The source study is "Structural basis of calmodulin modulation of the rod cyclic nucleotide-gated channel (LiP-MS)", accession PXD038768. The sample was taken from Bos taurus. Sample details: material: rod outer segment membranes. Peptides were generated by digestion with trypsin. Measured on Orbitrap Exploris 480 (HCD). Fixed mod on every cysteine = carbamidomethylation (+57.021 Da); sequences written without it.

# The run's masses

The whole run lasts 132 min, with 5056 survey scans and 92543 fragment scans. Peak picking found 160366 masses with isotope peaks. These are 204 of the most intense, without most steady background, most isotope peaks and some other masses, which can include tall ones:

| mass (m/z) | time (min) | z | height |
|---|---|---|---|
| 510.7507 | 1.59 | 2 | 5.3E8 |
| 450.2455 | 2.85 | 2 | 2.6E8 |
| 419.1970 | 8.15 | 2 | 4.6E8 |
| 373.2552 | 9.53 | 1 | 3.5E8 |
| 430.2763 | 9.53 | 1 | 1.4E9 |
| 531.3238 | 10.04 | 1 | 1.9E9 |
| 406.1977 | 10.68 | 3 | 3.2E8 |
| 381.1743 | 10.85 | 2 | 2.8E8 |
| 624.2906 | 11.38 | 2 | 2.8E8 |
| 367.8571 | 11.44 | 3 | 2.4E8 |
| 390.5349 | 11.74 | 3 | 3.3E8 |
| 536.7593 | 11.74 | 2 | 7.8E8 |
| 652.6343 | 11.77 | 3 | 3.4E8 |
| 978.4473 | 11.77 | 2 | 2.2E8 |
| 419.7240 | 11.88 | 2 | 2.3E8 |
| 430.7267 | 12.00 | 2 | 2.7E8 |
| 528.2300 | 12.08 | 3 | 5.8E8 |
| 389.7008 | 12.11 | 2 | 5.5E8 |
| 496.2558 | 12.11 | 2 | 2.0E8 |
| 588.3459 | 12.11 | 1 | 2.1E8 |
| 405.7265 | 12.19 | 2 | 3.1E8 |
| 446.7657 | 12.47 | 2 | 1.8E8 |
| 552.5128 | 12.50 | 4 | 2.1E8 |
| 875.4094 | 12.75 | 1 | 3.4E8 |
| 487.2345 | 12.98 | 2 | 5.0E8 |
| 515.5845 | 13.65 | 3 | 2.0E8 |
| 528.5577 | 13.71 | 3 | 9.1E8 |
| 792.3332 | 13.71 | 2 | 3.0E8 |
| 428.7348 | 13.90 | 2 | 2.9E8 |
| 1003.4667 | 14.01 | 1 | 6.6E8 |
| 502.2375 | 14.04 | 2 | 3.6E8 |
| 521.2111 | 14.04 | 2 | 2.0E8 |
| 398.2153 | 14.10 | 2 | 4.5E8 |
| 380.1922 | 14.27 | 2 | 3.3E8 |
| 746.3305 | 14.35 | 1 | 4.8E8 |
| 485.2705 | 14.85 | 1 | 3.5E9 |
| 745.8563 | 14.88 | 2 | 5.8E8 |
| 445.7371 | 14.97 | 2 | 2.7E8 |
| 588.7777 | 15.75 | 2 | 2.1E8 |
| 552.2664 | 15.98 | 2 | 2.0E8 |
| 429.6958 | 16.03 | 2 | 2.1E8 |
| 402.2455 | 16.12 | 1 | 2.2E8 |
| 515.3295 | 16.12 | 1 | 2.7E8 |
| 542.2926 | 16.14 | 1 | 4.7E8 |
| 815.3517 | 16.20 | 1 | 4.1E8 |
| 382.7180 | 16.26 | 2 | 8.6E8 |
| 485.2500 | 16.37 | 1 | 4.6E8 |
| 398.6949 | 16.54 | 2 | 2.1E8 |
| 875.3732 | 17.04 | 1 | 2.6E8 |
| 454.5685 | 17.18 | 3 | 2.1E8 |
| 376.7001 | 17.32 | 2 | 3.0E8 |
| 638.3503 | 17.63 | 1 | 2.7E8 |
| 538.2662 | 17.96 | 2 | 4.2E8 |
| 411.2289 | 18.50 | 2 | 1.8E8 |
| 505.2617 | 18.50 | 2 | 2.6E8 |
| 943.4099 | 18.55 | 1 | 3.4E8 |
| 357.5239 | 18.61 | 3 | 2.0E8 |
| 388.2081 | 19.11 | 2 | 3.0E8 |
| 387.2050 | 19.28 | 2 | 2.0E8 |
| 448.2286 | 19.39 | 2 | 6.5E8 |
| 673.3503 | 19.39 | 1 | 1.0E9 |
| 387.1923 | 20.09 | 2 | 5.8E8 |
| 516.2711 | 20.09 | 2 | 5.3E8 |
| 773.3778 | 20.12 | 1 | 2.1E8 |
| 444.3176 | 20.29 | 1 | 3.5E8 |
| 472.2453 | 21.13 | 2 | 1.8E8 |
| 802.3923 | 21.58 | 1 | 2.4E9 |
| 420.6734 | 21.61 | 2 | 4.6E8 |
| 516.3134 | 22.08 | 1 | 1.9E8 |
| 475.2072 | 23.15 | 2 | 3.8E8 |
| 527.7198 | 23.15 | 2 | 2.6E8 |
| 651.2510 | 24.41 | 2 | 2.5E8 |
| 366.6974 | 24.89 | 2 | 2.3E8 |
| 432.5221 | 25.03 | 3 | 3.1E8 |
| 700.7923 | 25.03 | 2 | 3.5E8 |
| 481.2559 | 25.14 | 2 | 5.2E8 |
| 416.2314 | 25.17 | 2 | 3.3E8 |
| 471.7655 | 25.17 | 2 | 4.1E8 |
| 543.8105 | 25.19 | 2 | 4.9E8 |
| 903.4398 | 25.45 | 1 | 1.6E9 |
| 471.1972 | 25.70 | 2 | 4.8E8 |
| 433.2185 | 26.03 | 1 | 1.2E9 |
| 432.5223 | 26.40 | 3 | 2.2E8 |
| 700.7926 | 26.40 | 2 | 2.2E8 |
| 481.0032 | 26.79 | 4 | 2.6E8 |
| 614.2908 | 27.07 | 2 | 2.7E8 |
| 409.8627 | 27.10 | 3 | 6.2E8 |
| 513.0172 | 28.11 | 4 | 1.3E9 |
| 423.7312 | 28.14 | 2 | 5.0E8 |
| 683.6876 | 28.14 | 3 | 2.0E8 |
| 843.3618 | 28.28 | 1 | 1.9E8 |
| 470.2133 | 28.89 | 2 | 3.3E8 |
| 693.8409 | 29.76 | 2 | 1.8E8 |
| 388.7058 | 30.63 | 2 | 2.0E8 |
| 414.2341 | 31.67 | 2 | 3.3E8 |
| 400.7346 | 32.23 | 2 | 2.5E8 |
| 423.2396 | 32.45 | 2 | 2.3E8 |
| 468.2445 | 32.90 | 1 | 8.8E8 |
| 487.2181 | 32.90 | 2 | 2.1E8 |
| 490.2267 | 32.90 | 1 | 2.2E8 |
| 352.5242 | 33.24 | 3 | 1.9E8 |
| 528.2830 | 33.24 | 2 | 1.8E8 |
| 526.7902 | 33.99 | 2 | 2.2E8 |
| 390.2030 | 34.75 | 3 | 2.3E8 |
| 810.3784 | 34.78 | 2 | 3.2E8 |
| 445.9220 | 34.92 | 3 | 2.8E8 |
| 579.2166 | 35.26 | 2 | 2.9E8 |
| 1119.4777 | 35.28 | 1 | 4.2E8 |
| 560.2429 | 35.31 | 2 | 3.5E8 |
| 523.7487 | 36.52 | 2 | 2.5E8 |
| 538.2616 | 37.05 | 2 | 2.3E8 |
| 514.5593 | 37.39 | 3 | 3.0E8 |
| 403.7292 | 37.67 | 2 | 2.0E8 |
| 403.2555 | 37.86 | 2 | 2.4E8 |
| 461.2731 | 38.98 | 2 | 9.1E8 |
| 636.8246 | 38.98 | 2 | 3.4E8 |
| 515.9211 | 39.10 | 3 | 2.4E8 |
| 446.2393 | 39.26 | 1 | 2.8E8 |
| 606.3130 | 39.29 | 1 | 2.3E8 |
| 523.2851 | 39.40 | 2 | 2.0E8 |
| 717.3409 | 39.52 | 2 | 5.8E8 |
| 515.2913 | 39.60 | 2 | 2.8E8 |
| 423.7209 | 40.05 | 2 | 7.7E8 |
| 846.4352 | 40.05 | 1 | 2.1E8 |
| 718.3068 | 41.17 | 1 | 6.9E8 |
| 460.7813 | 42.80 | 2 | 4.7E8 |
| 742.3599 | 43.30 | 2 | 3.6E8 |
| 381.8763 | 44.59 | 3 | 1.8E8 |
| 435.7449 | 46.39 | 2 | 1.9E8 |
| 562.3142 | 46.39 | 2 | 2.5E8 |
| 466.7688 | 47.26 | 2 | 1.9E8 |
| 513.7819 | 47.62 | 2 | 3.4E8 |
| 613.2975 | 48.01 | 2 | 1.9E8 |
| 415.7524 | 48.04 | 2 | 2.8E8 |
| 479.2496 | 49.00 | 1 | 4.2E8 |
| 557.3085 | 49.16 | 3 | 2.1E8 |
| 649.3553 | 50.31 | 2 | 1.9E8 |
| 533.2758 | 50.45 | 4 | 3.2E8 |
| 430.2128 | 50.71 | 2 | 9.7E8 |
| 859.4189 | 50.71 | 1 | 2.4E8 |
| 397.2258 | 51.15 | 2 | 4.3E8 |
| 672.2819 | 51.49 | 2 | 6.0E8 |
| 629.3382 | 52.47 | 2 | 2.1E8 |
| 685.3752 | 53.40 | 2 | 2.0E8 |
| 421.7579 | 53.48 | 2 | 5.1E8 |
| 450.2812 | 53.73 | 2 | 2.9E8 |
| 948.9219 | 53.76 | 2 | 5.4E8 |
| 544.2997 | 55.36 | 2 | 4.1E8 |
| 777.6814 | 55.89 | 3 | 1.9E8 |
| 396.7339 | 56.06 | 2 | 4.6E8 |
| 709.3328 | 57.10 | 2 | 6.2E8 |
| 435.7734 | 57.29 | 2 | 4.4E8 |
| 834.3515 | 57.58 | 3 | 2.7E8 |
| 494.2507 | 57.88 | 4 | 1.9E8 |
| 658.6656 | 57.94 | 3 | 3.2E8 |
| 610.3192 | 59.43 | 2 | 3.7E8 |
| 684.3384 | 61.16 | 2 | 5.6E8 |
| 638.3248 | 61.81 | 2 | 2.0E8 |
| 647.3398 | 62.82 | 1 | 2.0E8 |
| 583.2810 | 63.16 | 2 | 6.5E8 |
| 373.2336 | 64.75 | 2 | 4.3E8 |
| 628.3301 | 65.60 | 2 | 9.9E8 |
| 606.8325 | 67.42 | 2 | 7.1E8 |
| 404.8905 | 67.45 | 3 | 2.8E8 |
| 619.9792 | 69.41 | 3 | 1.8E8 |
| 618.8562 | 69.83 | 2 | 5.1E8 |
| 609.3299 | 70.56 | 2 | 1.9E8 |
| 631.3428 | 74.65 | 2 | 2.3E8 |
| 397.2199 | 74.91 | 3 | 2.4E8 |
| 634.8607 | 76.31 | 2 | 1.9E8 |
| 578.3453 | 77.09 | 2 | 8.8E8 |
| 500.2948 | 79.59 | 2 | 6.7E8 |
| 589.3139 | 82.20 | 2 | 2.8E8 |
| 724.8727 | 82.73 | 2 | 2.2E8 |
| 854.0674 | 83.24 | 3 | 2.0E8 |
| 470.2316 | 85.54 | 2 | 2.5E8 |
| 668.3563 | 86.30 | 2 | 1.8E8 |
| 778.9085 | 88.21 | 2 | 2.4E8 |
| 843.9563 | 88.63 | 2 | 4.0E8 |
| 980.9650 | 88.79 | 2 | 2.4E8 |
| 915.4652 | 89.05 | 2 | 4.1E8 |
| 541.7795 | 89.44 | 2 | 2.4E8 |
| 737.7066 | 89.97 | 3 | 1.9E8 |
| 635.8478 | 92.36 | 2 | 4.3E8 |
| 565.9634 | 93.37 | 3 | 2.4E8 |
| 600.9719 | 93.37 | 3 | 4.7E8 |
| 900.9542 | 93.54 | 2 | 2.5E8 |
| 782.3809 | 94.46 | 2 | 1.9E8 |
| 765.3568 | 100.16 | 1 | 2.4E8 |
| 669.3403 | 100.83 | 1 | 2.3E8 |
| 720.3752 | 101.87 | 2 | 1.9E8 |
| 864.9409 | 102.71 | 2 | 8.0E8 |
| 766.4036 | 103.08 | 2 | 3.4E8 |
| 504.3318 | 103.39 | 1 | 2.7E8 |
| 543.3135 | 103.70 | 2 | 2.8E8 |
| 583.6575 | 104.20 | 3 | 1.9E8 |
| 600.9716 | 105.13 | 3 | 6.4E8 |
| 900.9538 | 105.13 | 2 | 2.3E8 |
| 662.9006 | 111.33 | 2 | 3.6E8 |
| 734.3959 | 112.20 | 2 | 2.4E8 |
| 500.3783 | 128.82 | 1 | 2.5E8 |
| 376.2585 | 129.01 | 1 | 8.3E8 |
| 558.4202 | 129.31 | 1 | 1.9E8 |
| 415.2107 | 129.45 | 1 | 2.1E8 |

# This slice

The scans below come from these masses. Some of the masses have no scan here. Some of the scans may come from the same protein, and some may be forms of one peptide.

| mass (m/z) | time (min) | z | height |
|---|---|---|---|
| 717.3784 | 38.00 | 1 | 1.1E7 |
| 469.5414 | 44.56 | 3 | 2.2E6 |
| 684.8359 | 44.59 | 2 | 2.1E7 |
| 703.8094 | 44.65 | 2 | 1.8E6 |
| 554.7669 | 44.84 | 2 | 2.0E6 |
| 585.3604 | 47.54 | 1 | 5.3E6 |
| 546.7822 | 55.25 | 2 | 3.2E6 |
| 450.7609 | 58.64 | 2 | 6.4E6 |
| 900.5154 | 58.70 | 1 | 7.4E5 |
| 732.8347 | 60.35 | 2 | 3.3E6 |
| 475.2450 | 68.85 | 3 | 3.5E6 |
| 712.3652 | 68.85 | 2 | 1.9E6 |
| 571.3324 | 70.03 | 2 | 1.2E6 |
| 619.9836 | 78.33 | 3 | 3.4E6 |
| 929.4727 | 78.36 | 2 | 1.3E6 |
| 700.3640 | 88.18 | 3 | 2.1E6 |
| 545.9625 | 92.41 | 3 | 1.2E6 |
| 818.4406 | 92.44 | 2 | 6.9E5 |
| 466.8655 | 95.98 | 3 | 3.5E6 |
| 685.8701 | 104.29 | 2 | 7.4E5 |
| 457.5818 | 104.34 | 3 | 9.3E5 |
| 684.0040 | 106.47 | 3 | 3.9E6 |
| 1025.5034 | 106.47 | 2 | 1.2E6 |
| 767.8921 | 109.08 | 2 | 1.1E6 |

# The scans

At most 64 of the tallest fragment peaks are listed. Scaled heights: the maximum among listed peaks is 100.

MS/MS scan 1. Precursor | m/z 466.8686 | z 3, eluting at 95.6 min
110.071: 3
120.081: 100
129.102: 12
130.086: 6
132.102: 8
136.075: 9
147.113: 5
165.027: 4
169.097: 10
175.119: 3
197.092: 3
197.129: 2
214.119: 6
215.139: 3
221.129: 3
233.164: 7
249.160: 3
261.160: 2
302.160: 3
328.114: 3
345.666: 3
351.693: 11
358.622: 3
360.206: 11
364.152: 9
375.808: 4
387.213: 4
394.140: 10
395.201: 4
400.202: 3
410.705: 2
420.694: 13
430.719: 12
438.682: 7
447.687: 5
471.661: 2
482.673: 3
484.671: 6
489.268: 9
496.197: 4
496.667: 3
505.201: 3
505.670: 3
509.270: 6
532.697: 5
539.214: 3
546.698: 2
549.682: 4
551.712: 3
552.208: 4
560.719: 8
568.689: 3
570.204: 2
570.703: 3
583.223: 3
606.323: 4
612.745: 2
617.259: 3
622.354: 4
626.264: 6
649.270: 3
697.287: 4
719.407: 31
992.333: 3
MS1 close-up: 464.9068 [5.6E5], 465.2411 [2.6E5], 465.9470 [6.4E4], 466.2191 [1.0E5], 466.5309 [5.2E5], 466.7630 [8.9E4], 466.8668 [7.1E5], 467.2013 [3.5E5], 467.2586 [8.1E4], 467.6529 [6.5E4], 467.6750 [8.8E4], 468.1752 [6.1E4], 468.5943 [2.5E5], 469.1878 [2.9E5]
Matches:
#1 FLEDYFDGNLK and a calcium ion in place of two protons (+37.947 Da), position not fixed by the fragments - 50%
Assignments: 147.113 -> y1 +K, 447.687 -> y7^2, 505.201 -> y8^2 +D, 626.264 -> y10^2 +LE, 261.160 -> b2 +FL, 129.102 -> y1-H2O, 130.086 -> y1-NH3, 438.682 -> y7-H2O^2, 496.197 -> y8-H2O^2, 560.719 -> y9-H2O^2, 617.259 -> y10-H2O^2, 233.164 -> a2, 120.081 -> imm(F), 136.075 -> imm(Y)

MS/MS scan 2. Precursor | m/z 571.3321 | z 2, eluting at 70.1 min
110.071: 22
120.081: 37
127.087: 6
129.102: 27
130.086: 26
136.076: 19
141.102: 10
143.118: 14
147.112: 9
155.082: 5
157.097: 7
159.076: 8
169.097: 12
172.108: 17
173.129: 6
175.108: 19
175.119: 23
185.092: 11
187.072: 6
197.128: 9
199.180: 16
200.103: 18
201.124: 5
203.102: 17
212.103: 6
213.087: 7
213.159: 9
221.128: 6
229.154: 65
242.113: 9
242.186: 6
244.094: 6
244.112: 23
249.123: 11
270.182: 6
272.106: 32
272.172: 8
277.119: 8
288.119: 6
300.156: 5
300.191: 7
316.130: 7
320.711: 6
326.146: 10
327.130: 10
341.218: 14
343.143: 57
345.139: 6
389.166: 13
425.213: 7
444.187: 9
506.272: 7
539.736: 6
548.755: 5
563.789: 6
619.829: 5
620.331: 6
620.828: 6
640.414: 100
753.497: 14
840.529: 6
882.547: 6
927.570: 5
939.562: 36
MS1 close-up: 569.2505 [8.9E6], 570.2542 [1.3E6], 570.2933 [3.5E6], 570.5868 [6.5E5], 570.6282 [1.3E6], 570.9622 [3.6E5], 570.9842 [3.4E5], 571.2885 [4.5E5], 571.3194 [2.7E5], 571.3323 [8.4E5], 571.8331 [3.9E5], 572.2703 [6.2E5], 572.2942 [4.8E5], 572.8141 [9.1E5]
Matches:
#1 TTGEIPVVAVR - 99%
Assignments: 175.119 -> y1 +R, 640.414 -> y6, 320.711 -> y6^2, 753.497 -> y7 +I, 882.547 -> y8 +E, 939.562 -> y9 +G, 203.102 -> b2 +TT, 389.166 -> b4 +GE, 185.092 -> b2-H2O, 242.113 -> b3-H2O, 175.108 -> a2, 270.182 -> internal VVA, 288.119 -> internal TGE, 300.156 -> internal GEI

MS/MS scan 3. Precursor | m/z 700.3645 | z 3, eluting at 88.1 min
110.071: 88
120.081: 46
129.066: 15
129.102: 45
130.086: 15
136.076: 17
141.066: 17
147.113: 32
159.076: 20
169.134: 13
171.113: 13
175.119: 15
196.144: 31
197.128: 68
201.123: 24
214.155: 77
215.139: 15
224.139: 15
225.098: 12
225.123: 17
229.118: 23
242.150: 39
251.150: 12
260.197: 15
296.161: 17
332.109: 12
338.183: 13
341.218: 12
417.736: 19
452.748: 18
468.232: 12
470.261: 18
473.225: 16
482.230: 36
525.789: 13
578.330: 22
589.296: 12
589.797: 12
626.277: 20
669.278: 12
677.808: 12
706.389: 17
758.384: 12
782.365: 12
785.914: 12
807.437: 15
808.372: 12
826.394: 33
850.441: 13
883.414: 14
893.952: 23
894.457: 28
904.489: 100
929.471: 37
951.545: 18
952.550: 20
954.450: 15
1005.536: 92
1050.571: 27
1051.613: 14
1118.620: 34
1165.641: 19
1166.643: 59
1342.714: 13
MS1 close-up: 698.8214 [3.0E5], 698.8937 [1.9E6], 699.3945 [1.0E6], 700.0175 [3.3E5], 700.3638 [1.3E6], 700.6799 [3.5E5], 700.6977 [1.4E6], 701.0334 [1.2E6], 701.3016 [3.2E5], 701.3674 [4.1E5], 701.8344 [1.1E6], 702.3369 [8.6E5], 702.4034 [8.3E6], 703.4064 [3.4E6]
Matches:
#1 QLASEDISHITPTQGFNIK - 99%
Assignments: 147.113 -> y1 +K, 260.197 -> y2 +I, 578.330 -> y5 +GFN, 706.389 -> y6 +Q, 807.437 -> y7 +T, 904.489 -> y8 +P, 452.748 -> y8^2, 1005.536 -> y9 +T, 1118.620 -> y10 +I, 1342.714 -> y12 +SH, 785.914 -> y14^2 +DI, 850.441 -> y15^2 +E, 893.952 -> y16^2 +S, 929.471 -> y17^2 +A, 242.150 -> b2 +QL, 129.102 -> y1-H2O, 130.086 -> y1-NH3, 224.139 -> b2-H2O, 225.123 -> b2-NH3, 296.161 -> b3-NH3, 626.277 -> b6-H2O, 826.394 -> b8-H2O, 482.230 -> b9-H2O^2, 589.296 -> b11-H2O^2, 214.155 -> a2, 141.066 -> internal AS-H2O, 159.076 -> internal AS, 197.128 -> internal IT-H2O, 201.123 -> internal IS, 215.139 -> internal IT, 225.098 -> internal SH, 229.118 -> internal DI, 251.150 -> internal HI, 332.109 -> internal SED, 338.183 -> internal ISH, 110.071 -> imm(H), 120.081 -> imm(F), 589.797 -> b11-H2O^2 13C, 894.457 -> y16^2 13C

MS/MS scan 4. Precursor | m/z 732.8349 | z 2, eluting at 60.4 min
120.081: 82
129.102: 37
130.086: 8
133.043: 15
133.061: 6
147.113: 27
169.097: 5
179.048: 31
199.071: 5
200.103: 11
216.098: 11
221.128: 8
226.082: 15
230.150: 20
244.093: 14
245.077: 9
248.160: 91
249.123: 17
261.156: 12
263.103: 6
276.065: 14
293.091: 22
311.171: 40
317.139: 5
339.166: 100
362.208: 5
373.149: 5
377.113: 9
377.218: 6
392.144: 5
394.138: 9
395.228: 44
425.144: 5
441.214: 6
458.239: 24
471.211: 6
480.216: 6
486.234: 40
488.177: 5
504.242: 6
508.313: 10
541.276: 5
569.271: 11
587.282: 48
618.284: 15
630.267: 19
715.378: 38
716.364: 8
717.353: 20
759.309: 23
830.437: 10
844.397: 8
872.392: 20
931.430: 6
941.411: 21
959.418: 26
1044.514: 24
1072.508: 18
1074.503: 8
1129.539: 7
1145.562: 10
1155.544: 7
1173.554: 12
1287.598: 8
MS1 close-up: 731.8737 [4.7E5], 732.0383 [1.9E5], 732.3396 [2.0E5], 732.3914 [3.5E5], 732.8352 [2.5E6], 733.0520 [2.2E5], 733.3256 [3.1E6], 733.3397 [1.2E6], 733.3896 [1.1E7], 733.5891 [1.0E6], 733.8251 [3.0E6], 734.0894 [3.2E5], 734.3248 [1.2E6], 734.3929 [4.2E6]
Matches:
#1 ENFDEIVNNENK - 99%
Assignments: 147.113 -> y1 +K, 261.156 -> y2 +N, 504.242 -> y4 +NE, 618.284 -> y5 +N, 717.353 -> y6 +V, 830.437 -> y7 +I, 1074.503 -> y9 +DE, 244.093 -> b2 +EN, 129.102 -> y1-H2O, 130.086 -> y1-NH3, 486.234 -> y4-H2O, 226.082 -> b2-H2O, 373.149 -> b3-H2O, 488.177 -> b4-H2O, 216.098 -> a2, 392.144 -> internal FDE, 120.081 -> imm(F)

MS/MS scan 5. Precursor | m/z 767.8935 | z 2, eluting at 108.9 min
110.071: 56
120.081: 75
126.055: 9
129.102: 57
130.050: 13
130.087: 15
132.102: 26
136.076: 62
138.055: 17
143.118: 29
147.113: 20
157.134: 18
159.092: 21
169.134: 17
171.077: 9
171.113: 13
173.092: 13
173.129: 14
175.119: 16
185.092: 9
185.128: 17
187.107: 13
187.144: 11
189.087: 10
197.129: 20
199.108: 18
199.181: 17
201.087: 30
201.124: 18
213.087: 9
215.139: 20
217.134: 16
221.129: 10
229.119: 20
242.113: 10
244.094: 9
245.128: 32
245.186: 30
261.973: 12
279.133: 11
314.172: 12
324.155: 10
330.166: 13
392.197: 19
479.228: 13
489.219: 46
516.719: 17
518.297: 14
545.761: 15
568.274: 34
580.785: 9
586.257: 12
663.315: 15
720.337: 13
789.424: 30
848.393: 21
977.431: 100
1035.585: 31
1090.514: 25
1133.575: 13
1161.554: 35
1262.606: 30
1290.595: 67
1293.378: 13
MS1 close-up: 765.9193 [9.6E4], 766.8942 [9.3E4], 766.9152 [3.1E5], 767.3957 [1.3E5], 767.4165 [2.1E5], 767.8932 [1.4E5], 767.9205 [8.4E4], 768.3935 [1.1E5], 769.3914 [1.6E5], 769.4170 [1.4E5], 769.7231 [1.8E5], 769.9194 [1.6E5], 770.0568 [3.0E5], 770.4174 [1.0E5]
Matches:
#1 RFEETGQELAELL - 99%
Assignments: 132.102 -> y1 +L, 245.186 -> y2 +L, 663.315 -> b5, 720.337 -> b6 +G, 848.393 -> b7 +Q, 977.431 -> b8 +E, 489.219 -> b8^2, 1090.514 -> b9 +L, 545.761 -> b9^2, 1161.554 -> b10 +A, 1290.595 -> b11 +E, 1262.606 -> a11, 314.172 -> internal ELA, 120.081 -> imm(F)

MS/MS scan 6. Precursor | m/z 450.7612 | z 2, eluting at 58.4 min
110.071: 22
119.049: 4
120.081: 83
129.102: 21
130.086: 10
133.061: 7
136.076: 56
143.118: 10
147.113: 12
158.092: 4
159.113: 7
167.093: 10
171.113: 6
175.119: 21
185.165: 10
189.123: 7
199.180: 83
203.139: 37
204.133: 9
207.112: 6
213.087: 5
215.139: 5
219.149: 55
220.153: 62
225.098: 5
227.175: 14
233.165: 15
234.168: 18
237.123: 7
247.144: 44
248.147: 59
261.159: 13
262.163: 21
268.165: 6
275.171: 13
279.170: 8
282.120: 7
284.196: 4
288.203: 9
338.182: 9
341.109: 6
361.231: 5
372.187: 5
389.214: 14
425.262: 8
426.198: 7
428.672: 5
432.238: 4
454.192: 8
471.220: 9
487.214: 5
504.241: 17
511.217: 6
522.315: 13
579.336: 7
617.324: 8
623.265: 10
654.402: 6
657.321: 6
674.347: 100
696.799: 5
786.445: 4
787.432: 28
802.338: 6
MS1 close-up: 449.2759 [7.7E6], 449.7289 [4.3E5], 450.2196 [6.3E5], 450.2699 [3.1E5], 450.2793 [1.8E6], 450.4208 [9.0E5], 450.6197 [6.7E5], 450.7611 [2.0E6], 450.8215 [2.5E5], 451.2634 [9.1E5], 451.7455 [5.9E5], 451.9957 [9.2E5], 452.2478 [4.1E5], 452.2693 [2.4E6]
Matches:
#1 LLGLDNAGK - 98%
Assignments: 147.113 -> y1 +K, 204.133 -> y2 +G, 275.171 -> y3 +A, 389.214 -> y4 +N, 504.241 -> y5 +D, 617.324 -> y6 +L, 674.347 -> y7 +G, 787.432 -> y8 +L, 227.175 -> b2 +LL, 284.196 -> b3 +G, 129.102 -> y1-H2O, 130.086 -> y1-NH3, 372.187 -> y4-NH3, 487.214 -> y5-NH3, 657.321 -> y7-NH3, 199.180 -> a2

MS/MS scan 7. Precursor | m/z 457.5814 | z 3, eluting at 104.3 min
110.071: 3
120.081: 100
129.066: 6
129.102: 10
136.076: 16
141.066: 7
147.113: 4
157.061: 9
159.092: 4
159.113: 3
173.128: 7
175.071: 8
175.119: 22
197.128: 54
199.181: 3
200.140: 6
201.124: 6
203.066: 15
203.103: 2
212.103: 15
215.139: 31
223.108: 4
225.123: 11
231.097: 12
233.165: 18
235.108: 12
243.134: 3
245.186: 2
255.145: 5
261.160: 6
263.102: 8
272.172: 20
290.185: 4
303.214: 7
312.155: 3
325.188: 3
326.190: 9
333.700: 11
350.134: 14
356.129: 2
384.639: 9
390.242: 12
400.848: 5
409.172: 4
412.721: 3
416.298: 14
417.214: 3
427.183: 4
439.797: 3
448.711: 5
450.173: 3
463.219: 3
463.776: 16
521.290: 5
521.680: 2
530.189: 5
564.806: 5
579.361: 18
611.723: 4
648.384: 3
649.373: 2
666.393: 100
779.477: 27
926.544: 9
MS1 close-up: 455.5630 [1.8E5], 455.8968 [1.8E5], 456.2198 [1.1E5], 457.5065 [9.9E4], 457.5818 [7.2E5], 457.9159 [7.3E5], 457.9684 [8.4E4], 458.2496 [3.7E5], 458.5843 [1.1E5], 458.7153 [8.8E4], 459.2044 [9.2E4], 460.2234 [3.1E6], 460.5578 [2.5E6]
Matches:
#1 ELSDFISYLKR - 99%
Assignments: 175.119 -> y1 +R, 303.214 -> y2 +K, 416.298 -> y3 +L, 579.361 -> y4 +Y, 290.185 -> y4^2, 666.393 -> y5 +S, 333.700 -> y5^2, 779.477 -> y6 +I, 390.242 -> y6^2, 926.544 -> y7 +F, 463.776 -> y7^2, 521.290 -> y8^2 +D, 564.806 -> y9^2 +S, 243.134 -> b2 +EL, 200.140 -> y3-NH3^2, 648.384 -> y5-H2O, 325.188 -> y5-NH3^2, 225.123 -> b2-H2O, 312.155 -> b3-H2O, 427.183 -> b4-H2O, 215.139 -> a2, 173.128 -> internal LS-CO, 175.071 -> internal SD-CO, 201.124 -> internal LS, 203.066 -> internal SD, 233.165 -> internal FI-CO, 235.108 -> internal DF-CO, 261.160 -> internal FI, 263.102 -> internal DF, 350.134 -> internal SDF, 463.219 -> internal LSDF, 120.081 -> imm(F), 136.076 -> imm(Y)

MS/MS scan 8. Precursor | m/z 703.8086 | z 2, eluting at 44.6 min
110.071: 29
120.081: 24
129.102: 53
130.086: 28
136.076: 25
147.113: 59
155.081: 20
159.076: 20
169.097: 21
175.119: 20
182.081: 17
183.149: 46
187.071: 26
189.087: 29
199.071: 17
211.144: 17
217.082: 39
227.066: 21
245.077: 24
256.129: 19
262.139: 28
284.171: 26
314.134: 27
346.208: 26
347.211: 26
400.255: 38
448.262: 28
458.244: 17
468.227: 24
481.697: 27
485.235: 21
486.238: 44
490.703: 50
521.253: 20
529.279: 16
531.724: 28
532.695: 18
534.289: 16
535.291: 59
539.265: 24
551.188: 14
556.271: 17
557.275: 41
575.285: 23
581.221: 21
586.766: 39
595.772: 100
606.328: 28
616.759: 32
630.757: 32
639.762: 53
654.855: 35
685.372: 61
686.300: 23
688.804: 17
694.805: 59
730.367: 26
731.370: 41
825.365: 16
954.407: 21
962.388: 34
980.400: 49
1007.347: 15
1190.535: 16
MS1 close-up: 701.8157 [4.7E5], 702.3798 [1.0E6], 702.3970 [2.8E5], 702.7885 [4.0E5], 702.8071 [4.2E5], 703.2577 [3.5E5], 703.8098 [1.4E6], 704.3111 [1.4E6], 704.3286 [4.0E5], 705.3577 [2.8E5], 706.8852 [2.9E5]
Matches:
#1 SEPIPESNDGPVK, carrying a calcium ion in place of two protons (+37.947 Da) at an undetermined site - 40%
Assignments: 147.113 -> y1 +K, 400.255 -> y4 +GPV, 980.400 -> y9, 490.703 -> y9^2, 1190.535 -> y11 +PI, 595.772 -> y11^2, 217.082 -> b2 +SE, 314.134 -> b3 +P, 129.102 -> y1-H2O, 130.086 -> y1-NH3, 962.388 -> y9-H2O, 481.697 -> y9-H2O^2, 586.766 -> y11-H2O^2, 199.071 -> b2-H2O, 189.087 -> a2, 694.805 -> parent-H2O^2

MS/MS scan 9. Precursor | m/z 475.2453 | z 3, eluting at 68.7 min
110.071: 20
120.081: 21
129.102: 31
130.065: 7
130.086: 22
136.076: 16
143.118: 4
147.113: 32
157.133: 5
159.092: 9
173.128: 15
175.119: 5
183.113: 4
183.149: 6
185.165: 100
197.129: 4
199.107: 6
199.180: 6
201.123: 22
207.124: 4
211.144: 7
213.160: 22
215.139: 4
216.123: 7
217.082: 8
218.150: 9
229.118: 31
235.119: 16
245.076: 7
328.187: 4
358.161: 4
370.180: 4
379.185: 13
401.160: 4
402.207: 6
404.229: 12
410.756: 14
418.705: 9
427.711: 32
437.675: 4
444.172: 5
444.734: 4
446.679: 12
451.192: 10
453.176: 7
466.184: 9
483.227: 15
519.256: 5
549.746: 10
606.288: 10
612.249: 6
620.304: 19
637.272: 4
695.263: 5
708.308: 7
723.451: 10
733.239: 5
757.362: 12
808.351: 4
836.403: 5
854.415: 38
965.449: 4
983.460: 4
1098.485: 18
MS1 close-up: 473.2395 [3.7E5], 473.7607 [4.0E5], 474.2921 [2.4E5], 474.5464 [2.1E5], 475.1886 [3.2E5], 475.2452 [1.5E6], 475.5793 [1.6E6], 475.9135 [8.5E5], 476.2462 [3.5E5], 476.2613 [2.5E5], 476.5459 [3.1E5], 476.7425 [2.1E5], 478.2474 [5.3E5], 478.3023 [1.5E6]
Matches:
#1 LVIDEPHTDWAK - 99%
Assignments: 147.113 -> y1 +K, 218.150 -> y2 +A, 404.229 -> y3 +W, 519.256 -> y4 +D, 620.304 -> y5 +T, 757.362 -> y6 +H, 379.185 -> y6^2, 854.415 -> y7 +P, 427.711 -> y7^2, 983.460 -> y8 +E, 1098.485 -> y9 +D, 549.746 -> y9^2, 606.288 -> y10^2 +I, 213.160 -> b2 +LV, 129.102 -> y1-H2O, 130.086 -> y1-NH3, 201.123 -> y2-NH3, 370.180 -> y6-H2O^2, 836.403 -> y7-H2O, 418.705 -> y7-H2O^2, 965.449 -> y8-H2O, 483.227 -> y8-H2O^2, 185.165 -> a2, 207.124 -> internal PH-CO, 217.082 -> internal TD, 229.118 -> internal ID, 235.119 -> internal PH, 245.076 -> internal DE, 328.187 -> internal VID, 358.161 -> internal IDE, 451.192 -> internal PHTD, 637.272 -> internal PHTDW, 708.308 -> internal PHTDWA, 110.071 -> imm(H), 159.092 -> imm(W)

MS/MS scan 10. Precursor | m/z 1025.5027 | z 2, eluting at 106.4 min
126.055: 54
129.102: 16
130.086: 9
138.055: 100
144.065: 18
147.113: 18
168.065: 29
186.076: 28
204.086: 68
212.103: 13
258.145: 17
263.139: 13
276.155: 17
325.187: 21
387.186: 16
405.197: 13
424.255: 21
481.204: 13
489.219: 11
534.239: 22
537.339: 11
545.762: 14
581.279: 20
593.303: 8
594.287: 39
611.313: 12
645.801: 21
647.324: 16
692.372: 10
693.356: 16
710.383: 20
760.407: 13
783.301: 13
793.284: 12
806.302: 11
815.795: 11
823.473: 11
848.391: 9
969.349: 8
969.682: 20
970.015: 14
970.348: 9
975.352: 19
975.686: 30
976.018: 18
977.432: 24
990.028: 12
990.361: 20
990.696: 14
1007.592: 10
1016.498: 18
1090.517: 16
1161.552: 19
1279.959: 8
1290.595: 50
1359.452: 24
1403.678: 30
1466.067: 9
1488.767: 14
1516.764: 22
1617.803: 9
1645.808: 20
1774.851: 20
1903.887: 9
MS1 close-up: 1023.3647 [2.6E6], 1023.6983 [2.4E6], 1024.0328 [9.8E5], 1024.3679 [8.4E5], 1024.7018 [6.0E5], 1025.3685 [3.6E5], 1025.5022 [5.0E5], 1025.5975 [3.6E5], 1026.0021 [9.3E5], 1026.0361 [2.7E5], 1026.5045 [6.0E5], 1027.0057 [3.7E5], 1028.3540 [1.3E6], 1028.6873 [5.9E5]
Compared with scan 5, the neutral mass is about 515.22 Da heavier. The peaks in common include that scan's b7, b8, b8^2, b9, b9^2, b10 and b11. Shifted by that mass: scan 5's y1 to 647.324 (y5 here), y2 to 760.407 (y6 here).
Matches:
#1 RFEETGQELAELLEEEK - 99%
Assignments: 147.113 -> y1 +K, 276.155 -> y2 +E, 405.197 -> y3 +E, 534.239 -> y4 +E, 647.324 -> y5 +L, 760.407 -> y6 +L, 848.391 -> b7, 977.432 -> b8 +E, 489.219 -> b8^2, 1090.517 -> b9 +L, 545.762 -> b9^2, 1161.552 -> b10 +A, 581.279 -> b10^2, 1290.595 -> b11 +E, 645.801 -> b11^2, 1403.678 -> b12 +L, 1516.764 -> b13 +L, 1645.808 -> b14 +E, 1774.851 -> b15 +E, 1903.887 -> b16 +E, 129.102 -> y1-H2O, 130.086 -> y1-NH3, 258.145 -> y2-H2O, 387.186 -> y3-H2O, 593.303 -> y10-NH3^2, 1488.767 -> a13, 1617.803 -> a14, 1016.498 -> parent-H2O^2

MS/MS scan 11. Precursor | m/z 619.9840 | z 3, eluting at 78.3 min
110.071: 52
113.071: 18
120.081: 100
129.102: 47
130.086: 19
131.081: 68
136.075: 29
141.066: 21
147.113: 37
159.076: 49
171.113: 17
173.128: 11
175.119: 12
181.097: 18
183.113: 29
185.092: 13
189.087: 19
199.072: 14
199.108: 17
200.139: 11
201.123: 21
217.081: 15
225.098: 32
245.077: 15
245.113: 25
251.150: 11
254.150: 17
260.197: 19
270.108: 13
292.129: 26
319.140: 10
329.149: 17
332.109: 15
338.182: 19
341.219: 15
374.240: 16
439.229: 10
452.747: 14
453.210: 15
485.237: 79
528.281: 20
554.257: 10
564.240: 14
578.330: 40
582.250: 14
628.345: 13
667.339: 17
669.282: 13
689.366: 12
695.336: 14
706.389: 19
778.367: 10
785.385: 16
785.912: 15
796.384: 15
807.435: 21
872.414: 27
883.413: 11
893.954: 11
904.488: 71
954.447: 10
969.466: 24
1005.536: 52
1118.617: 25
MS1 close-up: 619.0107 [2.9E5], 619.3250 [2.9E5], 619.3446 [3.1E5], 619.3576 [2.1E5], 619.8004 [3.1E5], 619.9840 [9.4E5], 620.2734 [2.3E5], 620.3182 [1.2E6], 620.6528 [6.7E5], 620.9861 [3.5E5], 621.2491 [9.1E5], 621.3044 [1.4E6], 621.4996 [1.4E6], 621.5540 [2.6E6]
Against scan 3, the neutral mass is about 241.14 Da lighter. The peaks in common include scan 3's y6, y7, y8, y8^2, y9, y10, y14^2 and y16^2.
Matches:
#1 ASEDISHITPTQGFNIK - 99%
Assignments: 147.113 -> y1 +K, 260.197 -> y2 +I, 374.240 -> y3 +N, 578.330 -> y5 +GF, 706.389 -> y6 +Q, 807.435 -> y7 +T, 904.488 -> y8 +P, 452.747 -> y8^2, 1005.536 -> y9 +T, 1118.617 -> y10 +I, 628.345 -> y11^2 +H, 785.912 -> y14^2 +DIS, 893.954 -> y16^2 +SE, 159.076 -> b2 +AS, 954.447 -> b9, 129.102 -> y1-H2O, 130.086 -> y1-NH3, 689.366 -> y6-NH3, 141.066 -> b2-H2O, 270.108 -> b3-H2O, 131.081 -> a2, 171.113 -> internal TP-CO, 173.128 -> internal IS-CO, 181.097 -> internal TP-H2O, 183.113 -> internal IS-H2O, 189.087 -> internal SE-CO, 199.072 -> internal SE-H2O, 199.108 -> internal TP, 201.123 -> internal IS, 217.081 -> internal SE, 225.098 -> internal SH, 245.077 -> internal ED, 251.150 -> internal HI, 319.140 -> internal GFN, 332.109 -> internal SED, 338.182 -> internal ISH, 439.229 -> internal SHIT, 453.210 -> internal DISH, 110.071 -> imm(H), 120.081 -> imm(F)

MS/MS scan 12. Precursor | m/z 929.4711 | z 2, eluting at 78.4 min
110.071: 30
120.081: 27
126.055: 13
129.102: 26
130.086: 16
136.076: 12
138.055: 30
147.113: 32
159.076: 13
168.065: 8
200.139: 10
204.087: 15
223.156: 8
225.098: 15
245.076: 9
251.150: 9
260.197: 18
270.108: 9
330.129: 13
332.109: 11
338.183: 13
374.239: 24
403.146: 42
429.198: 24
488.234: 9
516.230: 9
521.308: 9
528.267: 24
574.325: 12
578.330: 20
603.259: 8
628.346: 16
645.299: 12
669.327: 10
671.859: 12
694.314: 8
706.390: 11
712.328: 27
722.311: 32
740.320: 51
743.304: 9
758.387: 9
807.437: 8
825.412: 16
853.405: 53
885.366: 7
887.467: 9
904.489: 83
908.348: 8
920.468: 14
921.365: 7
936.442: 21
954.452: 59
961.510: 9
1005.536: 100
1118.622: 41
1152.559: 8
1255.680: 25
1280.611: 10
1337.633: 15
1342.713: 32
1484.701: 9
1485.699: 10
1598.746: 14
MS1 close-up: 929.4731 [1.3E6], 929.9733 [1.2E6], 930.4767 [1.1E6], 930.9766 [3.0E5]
Same neutral mass as scan 11, in a different charge state and at about the same time. Recurring here: that scan's y3, y5, y6, y7, y8, y9, y10 and y11^2.
Matches:
#1 ASEDISHITPTQGFNIK - 99%
Assignments: 147.113 -> y1 +K, 260.197 -> y2 +I, 374.239 -> y3 +N, 521.308 -> y4 +F, 578.330 -> y5 +G, 706.390 -> y6 +Q, 807.437 -> y7 +T, 904.489 -> y8 +P, 1005.536 -> y9 +T, 1118.622 -> y10 +I, 1255.680 -> y11 +H, 628.346 -> y11^2, 1342.713 -> y12 +S, 671.859 -> y12^2, 159.076 -> b2 +AS, 403.146 -> b4 +ED, 516.230 -> b5 +I, 603.259 -> b6 +S, 740.320 -> b7 +H, 853.405 -> b8 +I, 954.452 -> b9 +T, 1152.559 -> b11 +PT, 1280.611 -> b12 +Q, 1337.633 -> b13 +G, 669.327 -> b13^2, 1484.701 -> b14 +F, 1598.746 -> b15 +N, 129.102 -> y1-H2O, 130.086 -> y1-NH3, 887.467 -> y8-NH3, 270.108 -> b3-H2O, 722.311 -> b7-H2O, 936.442 -> b9-H2O, 488.234 -> a5, 712.328 -> a7, 825.412 -> a8, 920.468 -> parent-H2O^2, 223.156 -> internal HI-CO, 225.098 -> internal SH, 245.076 -> internal ED, 251.150 -> internal HI, 332.109 -> internal SED, 338.183 -> internal ISH, 645.299 -> internal PTQGFN, 110.071 -> imm(H), 120.081 -> imm(F), 1485.699 -> b14 13C

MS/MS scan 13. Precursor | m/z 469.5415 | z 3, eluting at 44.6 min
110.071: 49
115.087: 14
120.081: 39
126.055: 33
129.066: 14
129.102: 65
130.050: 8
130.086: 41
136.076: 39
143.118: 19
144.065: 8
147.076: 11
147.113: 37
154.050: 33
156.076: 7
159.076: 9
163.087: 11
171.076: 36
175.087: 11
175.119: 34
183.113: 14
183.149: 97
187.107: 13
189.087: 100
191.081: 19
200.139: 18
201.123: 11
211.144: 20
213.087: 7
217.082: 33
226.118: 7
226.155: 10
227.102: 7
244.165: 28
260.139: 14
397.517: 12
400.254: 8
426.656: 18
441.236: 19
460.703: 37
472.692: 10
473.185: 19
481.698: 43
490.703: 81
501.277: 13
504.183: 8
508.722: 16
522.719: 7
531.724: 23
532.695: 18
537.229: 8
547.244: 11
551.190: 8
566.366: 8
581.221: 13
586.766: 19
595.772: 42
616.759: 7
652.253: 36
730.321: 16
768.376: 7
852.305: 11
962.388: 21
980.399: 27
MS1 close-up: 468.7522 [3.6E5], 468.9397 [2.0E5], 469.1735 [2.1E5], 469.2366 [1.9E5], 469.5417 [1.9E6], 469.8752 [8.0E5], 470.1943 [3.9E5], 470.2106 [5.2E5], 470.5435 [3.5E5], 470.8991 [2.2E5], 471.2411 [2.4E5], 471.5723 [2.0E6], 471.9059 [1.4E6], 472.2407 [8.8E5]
Matches:
#1 SEPIPESNDGPVK with a calcium ion in place of two protons (+37.947 Da); the site is not settled - 40%
Assignments: 147.113 -> y1 +K, 400.254 -> y4 +GPV, 980.399 -> y9, 490.703 -> y9^2, 547.244 -> y10^2 +I, 595.772 -> y11^2 +P, 397.517 -> y11^3, 217.082 -> b2 +SE, 129.102 -> y1-H2O, 130.086 -> y1-NH3, 962.388 -> y9-H2O, 481.698 -> y9-H2O^2, 586.766 -> y11-H2O^2, 189.087 -> a2

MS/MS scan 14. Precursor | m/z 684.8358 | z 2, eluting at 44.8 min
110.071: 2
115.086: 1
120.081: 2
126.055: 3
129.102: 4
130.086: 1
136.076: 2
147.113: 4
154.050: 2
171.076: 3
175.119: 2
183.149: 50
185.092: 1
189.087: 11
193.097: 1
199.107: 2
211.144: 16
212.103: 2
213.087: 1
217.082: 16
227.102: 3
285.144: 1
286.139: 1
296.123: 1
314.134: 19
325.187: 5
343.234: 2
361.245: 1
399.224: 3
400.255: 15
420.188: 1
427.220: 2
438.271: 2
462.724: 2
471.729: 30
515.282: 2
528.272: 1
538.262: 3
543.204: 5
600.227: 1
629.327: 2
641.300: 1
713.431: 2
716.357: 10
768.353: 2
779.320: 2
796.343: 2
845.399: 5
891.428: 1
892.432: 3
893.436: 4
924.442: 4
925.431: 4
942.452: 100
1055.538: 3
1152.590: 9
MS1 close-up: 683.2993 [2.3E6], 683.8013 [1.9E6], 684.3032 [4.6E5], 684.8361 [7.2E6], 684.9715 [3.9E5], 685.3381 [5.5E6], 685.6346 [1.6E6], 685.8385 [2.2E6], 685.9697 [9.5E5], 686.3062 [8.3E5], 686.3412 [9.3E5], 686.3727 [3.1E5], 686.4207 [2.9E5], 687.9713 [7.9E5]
Matches:
#1 SEPIPESNDGPVK - 99%
Assignments: 147.113 -> y1 +K, 343.234 -> y3 +PV, 400.255 -> y4 +G, 515.282 -> y5 +D, 629.327 -> y6 +N, 716.357 -> y7 +S, 845.399 -> y8 +E, 942.452 -> y9 +P, 471.729 -> y9^2, 1055.538 -> y10 +I, 528.272 -> y10^2, 1152.590 -> y11 +P, 217.082 -> b2 +SE, 314.134 -> b3 +P, 427.220 -> b4 +I, 129.102 -> y1-H2O, 130.086 -> y1-NH3, 924.442 -> y9-H2O, 925.431 -> y9-NH3, 462.724 -> y9-H2O^2, 296.123 -> b3-H2O, 189.087 -> a2, 286.139 -> a3, 399.224 -> a4, 183.149 -> internal PI-CO, 199.107 -> internal EP-CO, 211.144 -> internal PI, 227.102 -> internal EP, 543.204 -> internal PESND, 600.227 -> internal PESNDG

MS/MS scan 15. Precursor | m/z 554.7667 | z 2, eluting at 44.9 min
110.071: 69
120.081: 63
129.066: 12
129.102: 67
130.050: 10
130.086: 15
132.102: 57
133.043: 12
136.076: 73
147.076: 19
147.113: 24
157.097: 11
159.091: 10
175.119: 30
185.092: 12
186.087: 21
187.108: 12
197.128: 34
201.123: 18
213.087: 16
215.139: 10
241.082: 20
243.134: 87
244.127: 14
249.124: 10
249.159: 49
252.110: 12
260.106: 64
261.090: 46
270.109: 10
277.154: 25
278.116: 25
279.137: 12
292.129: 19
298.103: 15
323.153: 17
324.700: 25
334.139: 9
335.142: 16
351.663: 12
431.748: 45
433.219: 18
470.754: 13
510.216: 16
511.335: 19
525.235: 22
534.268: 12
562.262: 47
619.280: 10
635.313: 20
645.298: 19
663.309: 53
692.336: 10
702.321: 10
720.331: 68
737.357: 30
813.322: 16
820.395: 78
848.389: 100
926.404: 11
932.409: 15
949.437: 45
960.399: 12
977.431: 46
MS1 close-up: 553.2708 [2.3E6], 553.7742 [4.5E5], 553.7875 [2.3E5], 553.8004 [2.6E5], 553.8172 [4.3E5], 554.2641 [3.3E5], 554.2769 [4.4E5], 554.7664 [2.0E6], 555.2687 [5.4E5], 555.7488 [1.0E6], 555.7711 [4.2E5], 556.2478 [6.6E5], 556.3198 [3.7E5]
Relative to scan 5, this peptide measures about 426.25 Da lighter. Recurring here: that scan's b5, b6, b7, b8 and y1.
Matches:
#1 RFEETGQEL - 99%
Assignments: 132.102 -> y1 +L, 433.219 -> b3 +RFE, 562.262 -> b4 +E, 663.309 -> b5 +T, 720.331 -> b6 +G, 848.389 -> b7 +Q, 977.431 -> b8 +E, 243.134 -> y2-H2O, 645.298 -> b5-H2O, 323.153 -> b5-H2O^2, 702.321 -> b6-H2O, 351.663 -> b6-H2O^2, 960.399 -> b8-NH3, 534.268 -> a4, 635.313 -> a5, 692.336 -> a6, 820.395 -> a7, 949.437 -> a8, 120.081 -> imm(F)

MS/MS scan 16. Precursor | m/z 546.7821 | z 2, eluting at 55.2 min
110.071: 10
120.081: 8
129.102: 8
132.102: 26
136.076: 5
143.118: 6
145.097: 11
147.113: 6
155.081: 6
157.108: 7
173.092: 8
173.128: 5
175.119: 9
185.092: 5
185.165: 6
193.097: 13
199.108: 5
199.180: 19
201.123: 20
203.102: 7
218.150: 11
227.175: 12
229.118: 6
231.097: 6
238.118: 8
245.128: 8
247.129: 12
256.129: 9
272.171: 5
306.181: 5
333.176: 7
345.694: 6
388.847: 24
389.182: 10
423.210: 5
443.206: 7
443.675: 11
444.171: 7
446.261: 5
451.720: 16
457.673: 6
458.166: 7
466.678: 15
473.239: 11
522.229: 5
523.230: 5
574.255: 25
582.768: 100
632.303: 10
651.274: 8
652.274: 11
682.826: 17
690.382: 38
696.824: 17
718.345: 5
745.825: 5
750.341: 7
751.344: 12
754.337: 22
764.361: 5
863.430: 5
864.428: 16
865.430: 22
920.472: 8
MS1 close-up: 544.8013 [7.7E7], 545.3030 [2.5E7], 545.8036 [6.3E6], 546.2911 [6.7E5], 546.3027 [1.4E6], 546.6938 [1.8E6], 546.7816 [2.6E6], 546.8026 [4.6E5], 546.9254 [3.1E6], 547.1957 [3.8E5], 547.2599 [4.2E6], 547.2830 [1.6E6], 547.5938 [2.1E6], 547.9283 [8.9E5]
Matches:
#1 ATTEPFIDAK - 99%
Assignments: 147.113 -> y1 +K, 218.150 -> y2 +A, 333.176 -> y3 +D, 446.261 -> y4 +I, 690.382 -> y6 +PF, 345.694 -> y6^2, 920.472 -> y8 +TE, 173.092 -> b2 +AT, 129.102 -> y1-H2O, 201.123 -> y2-NH3, 155.081 -> b2-H2O, 256.129 -> b3-H2O, 145.097 -> a2, 120.081 -> imm(F)

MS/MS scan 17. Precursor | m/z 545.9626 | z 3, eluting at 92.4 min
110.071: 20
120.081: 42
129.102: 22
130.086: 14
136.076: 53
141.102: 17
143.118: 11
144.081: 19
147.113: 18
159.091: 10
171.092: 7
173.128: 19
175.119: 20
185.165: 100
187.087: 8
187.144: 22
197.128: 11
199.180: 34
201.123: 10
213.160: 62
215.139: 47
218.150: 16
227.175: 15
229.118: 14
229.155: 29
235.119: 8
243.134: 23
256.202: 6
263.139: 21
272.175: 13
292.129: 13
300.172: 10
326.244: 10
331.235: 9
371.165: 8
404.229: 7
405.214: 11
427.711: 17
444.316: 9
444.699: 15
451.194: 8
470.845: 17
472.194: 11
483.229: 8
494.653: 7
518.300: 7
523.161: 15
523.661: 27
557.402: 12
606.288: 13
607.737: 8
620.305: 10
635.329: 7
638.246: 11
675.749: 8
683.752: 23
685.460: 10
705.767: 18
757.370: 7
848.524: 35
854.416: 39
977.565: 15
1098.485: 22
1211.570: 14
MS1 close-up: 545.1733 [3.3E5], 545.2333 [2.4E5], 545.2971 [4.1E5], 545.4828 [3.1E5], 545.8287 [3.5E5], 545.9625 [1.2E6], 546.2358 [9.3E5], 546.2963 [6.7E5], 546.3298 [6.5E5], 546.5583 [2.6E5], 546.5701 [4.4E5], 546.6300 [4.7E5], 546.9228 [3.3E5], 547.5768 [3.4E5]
Relative to scan 9, this peptide measures about 212.15 Da heavier. Recurring here: scan 9's y2, y3, y5, y6, y7, y7^2, y9 and y10^2.
Matches:
#1 VLLVIDEPHTDWAK - 99%
Assignments: 147.113 -> y1 +K, 218.150 -> y2 +A, 404.229 -> y3 +W, 620.305 -> y5 +TD, 757.370 -> y6 +H, 854.416 -> y7 +P, 427.711 -> y7^2, 1098.485 -> y9 +DE, 1211.570 -> y10 +I, 606.288 -> y10^2, 213.160 -> b2 +VL, 326.244 -> b3 +L, 129.102 -> y1-H2O, 130.086 -> y1-NH3, 201.123 -> y2-NH3, 483.229 -> y8-H2O^2, 185.165 -> a2, 451.194 -> internal PHTD, 110.071 -> imm(H), 159.091 -> imm(W)

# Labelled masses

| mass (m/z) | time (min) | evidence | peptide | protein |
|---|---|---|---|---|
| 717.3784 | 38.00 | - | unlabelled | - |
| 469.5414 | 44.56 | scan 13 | SEPIPESNDGPVK, carrying a calcium ion in place of two protons (+37.947 Da) at an undetermined site (only a guess) | PDIA3, if the peptide is right |
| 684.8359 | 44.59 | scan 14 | SEPIPESNDGPVK | PDIA3 |
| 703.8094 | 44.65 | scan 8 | SEPIPESNDGPVK + a calcium ion in place of two protons (+37.947 Da) (site open) (only a guess) | PDIA3, if the peptide is right |
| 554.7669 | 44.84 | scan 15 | RFEETGQEL | ARL3 |
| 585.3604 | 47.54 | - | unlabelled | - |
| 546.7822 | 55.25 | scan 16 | ATTEPFIDAK | SYN1 |
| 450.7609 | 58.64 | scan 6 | LLGLDNAGK | ARL3 (or a close relative) |
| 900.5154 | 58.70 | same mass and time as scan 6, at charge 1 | LLGLDNAGK | ARL3 (or a close relative) |
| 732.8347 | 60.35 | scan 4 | ENFDEIVNNENK | PDIA3 |
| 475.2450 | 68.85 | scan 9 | LVIDEPHTDWAK | SYN1 |
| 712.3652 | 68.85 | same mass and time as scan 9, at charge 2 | LVIDEPHTDWAK | SYN1 |
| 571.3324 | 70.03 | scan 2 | TTGEIPVVAVR | PDIA3 |
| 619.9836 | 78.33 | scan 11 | ASEDISHITPTQGFNIK | ARL3 |
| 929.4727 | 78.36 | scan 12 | ASEDISHITPTQGFNIK | ARL3 |
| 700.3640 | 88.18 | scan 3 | QLASEDISHITPTQGFNIK | ARL3 |
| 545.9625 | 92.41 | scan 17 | VLLVIDEPHTDWAK | SYN1 |
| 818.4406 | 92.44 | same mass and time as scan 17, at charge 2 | VLLVIDEPHTDWAK | SYN1 |
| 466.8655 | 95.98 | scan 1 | FLEDYFDGNLK plus a calcium ion in place of two protons (+37.947 Da), site not determined (uncertain) | PDIA3, if the peptide is right |
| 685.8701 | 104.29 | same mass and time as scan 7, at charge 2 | ELSDFISYLKR | PDIA3 |
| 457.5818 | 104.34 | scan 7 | ELSDFISYLKR | PDIA3 |
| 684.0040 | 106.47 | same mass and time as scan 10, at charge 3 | RFEETGQELAELLEEEK | ARL3 |
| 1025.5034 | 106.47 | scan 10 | RFEETGQELAELLEEEK | ARL3 |
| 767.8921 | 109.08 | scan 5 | RFEETGQELAELL | ARL3 |

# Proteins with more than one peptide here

- Scans 2, 4, 7 and 14: 4 peptides of Protein disulfide-isomerase A3 (PDIA3, P38657). These scans cover residues 319-329, 367-379, 384-395 and 472-482 of its 505 residues. Scans 1, 8 and 13 may belong here too.
- Scans 3, 5, 6, 10, 11, 12 and 15: 6 peptides of ADP-ribosylation factor-like protein 3 (ARL3, Q2TBW6). These scans cover residues 22-30, 36-54 and 99-115 of its 182 residues. 1 of the peptides could also come from a close relative.
- Scans 9, 16 and 17: 3 peptides of Synapsin-1 (SYN1, P17599). These scans cover residues 115-128 and 302-311 of its 706 residues.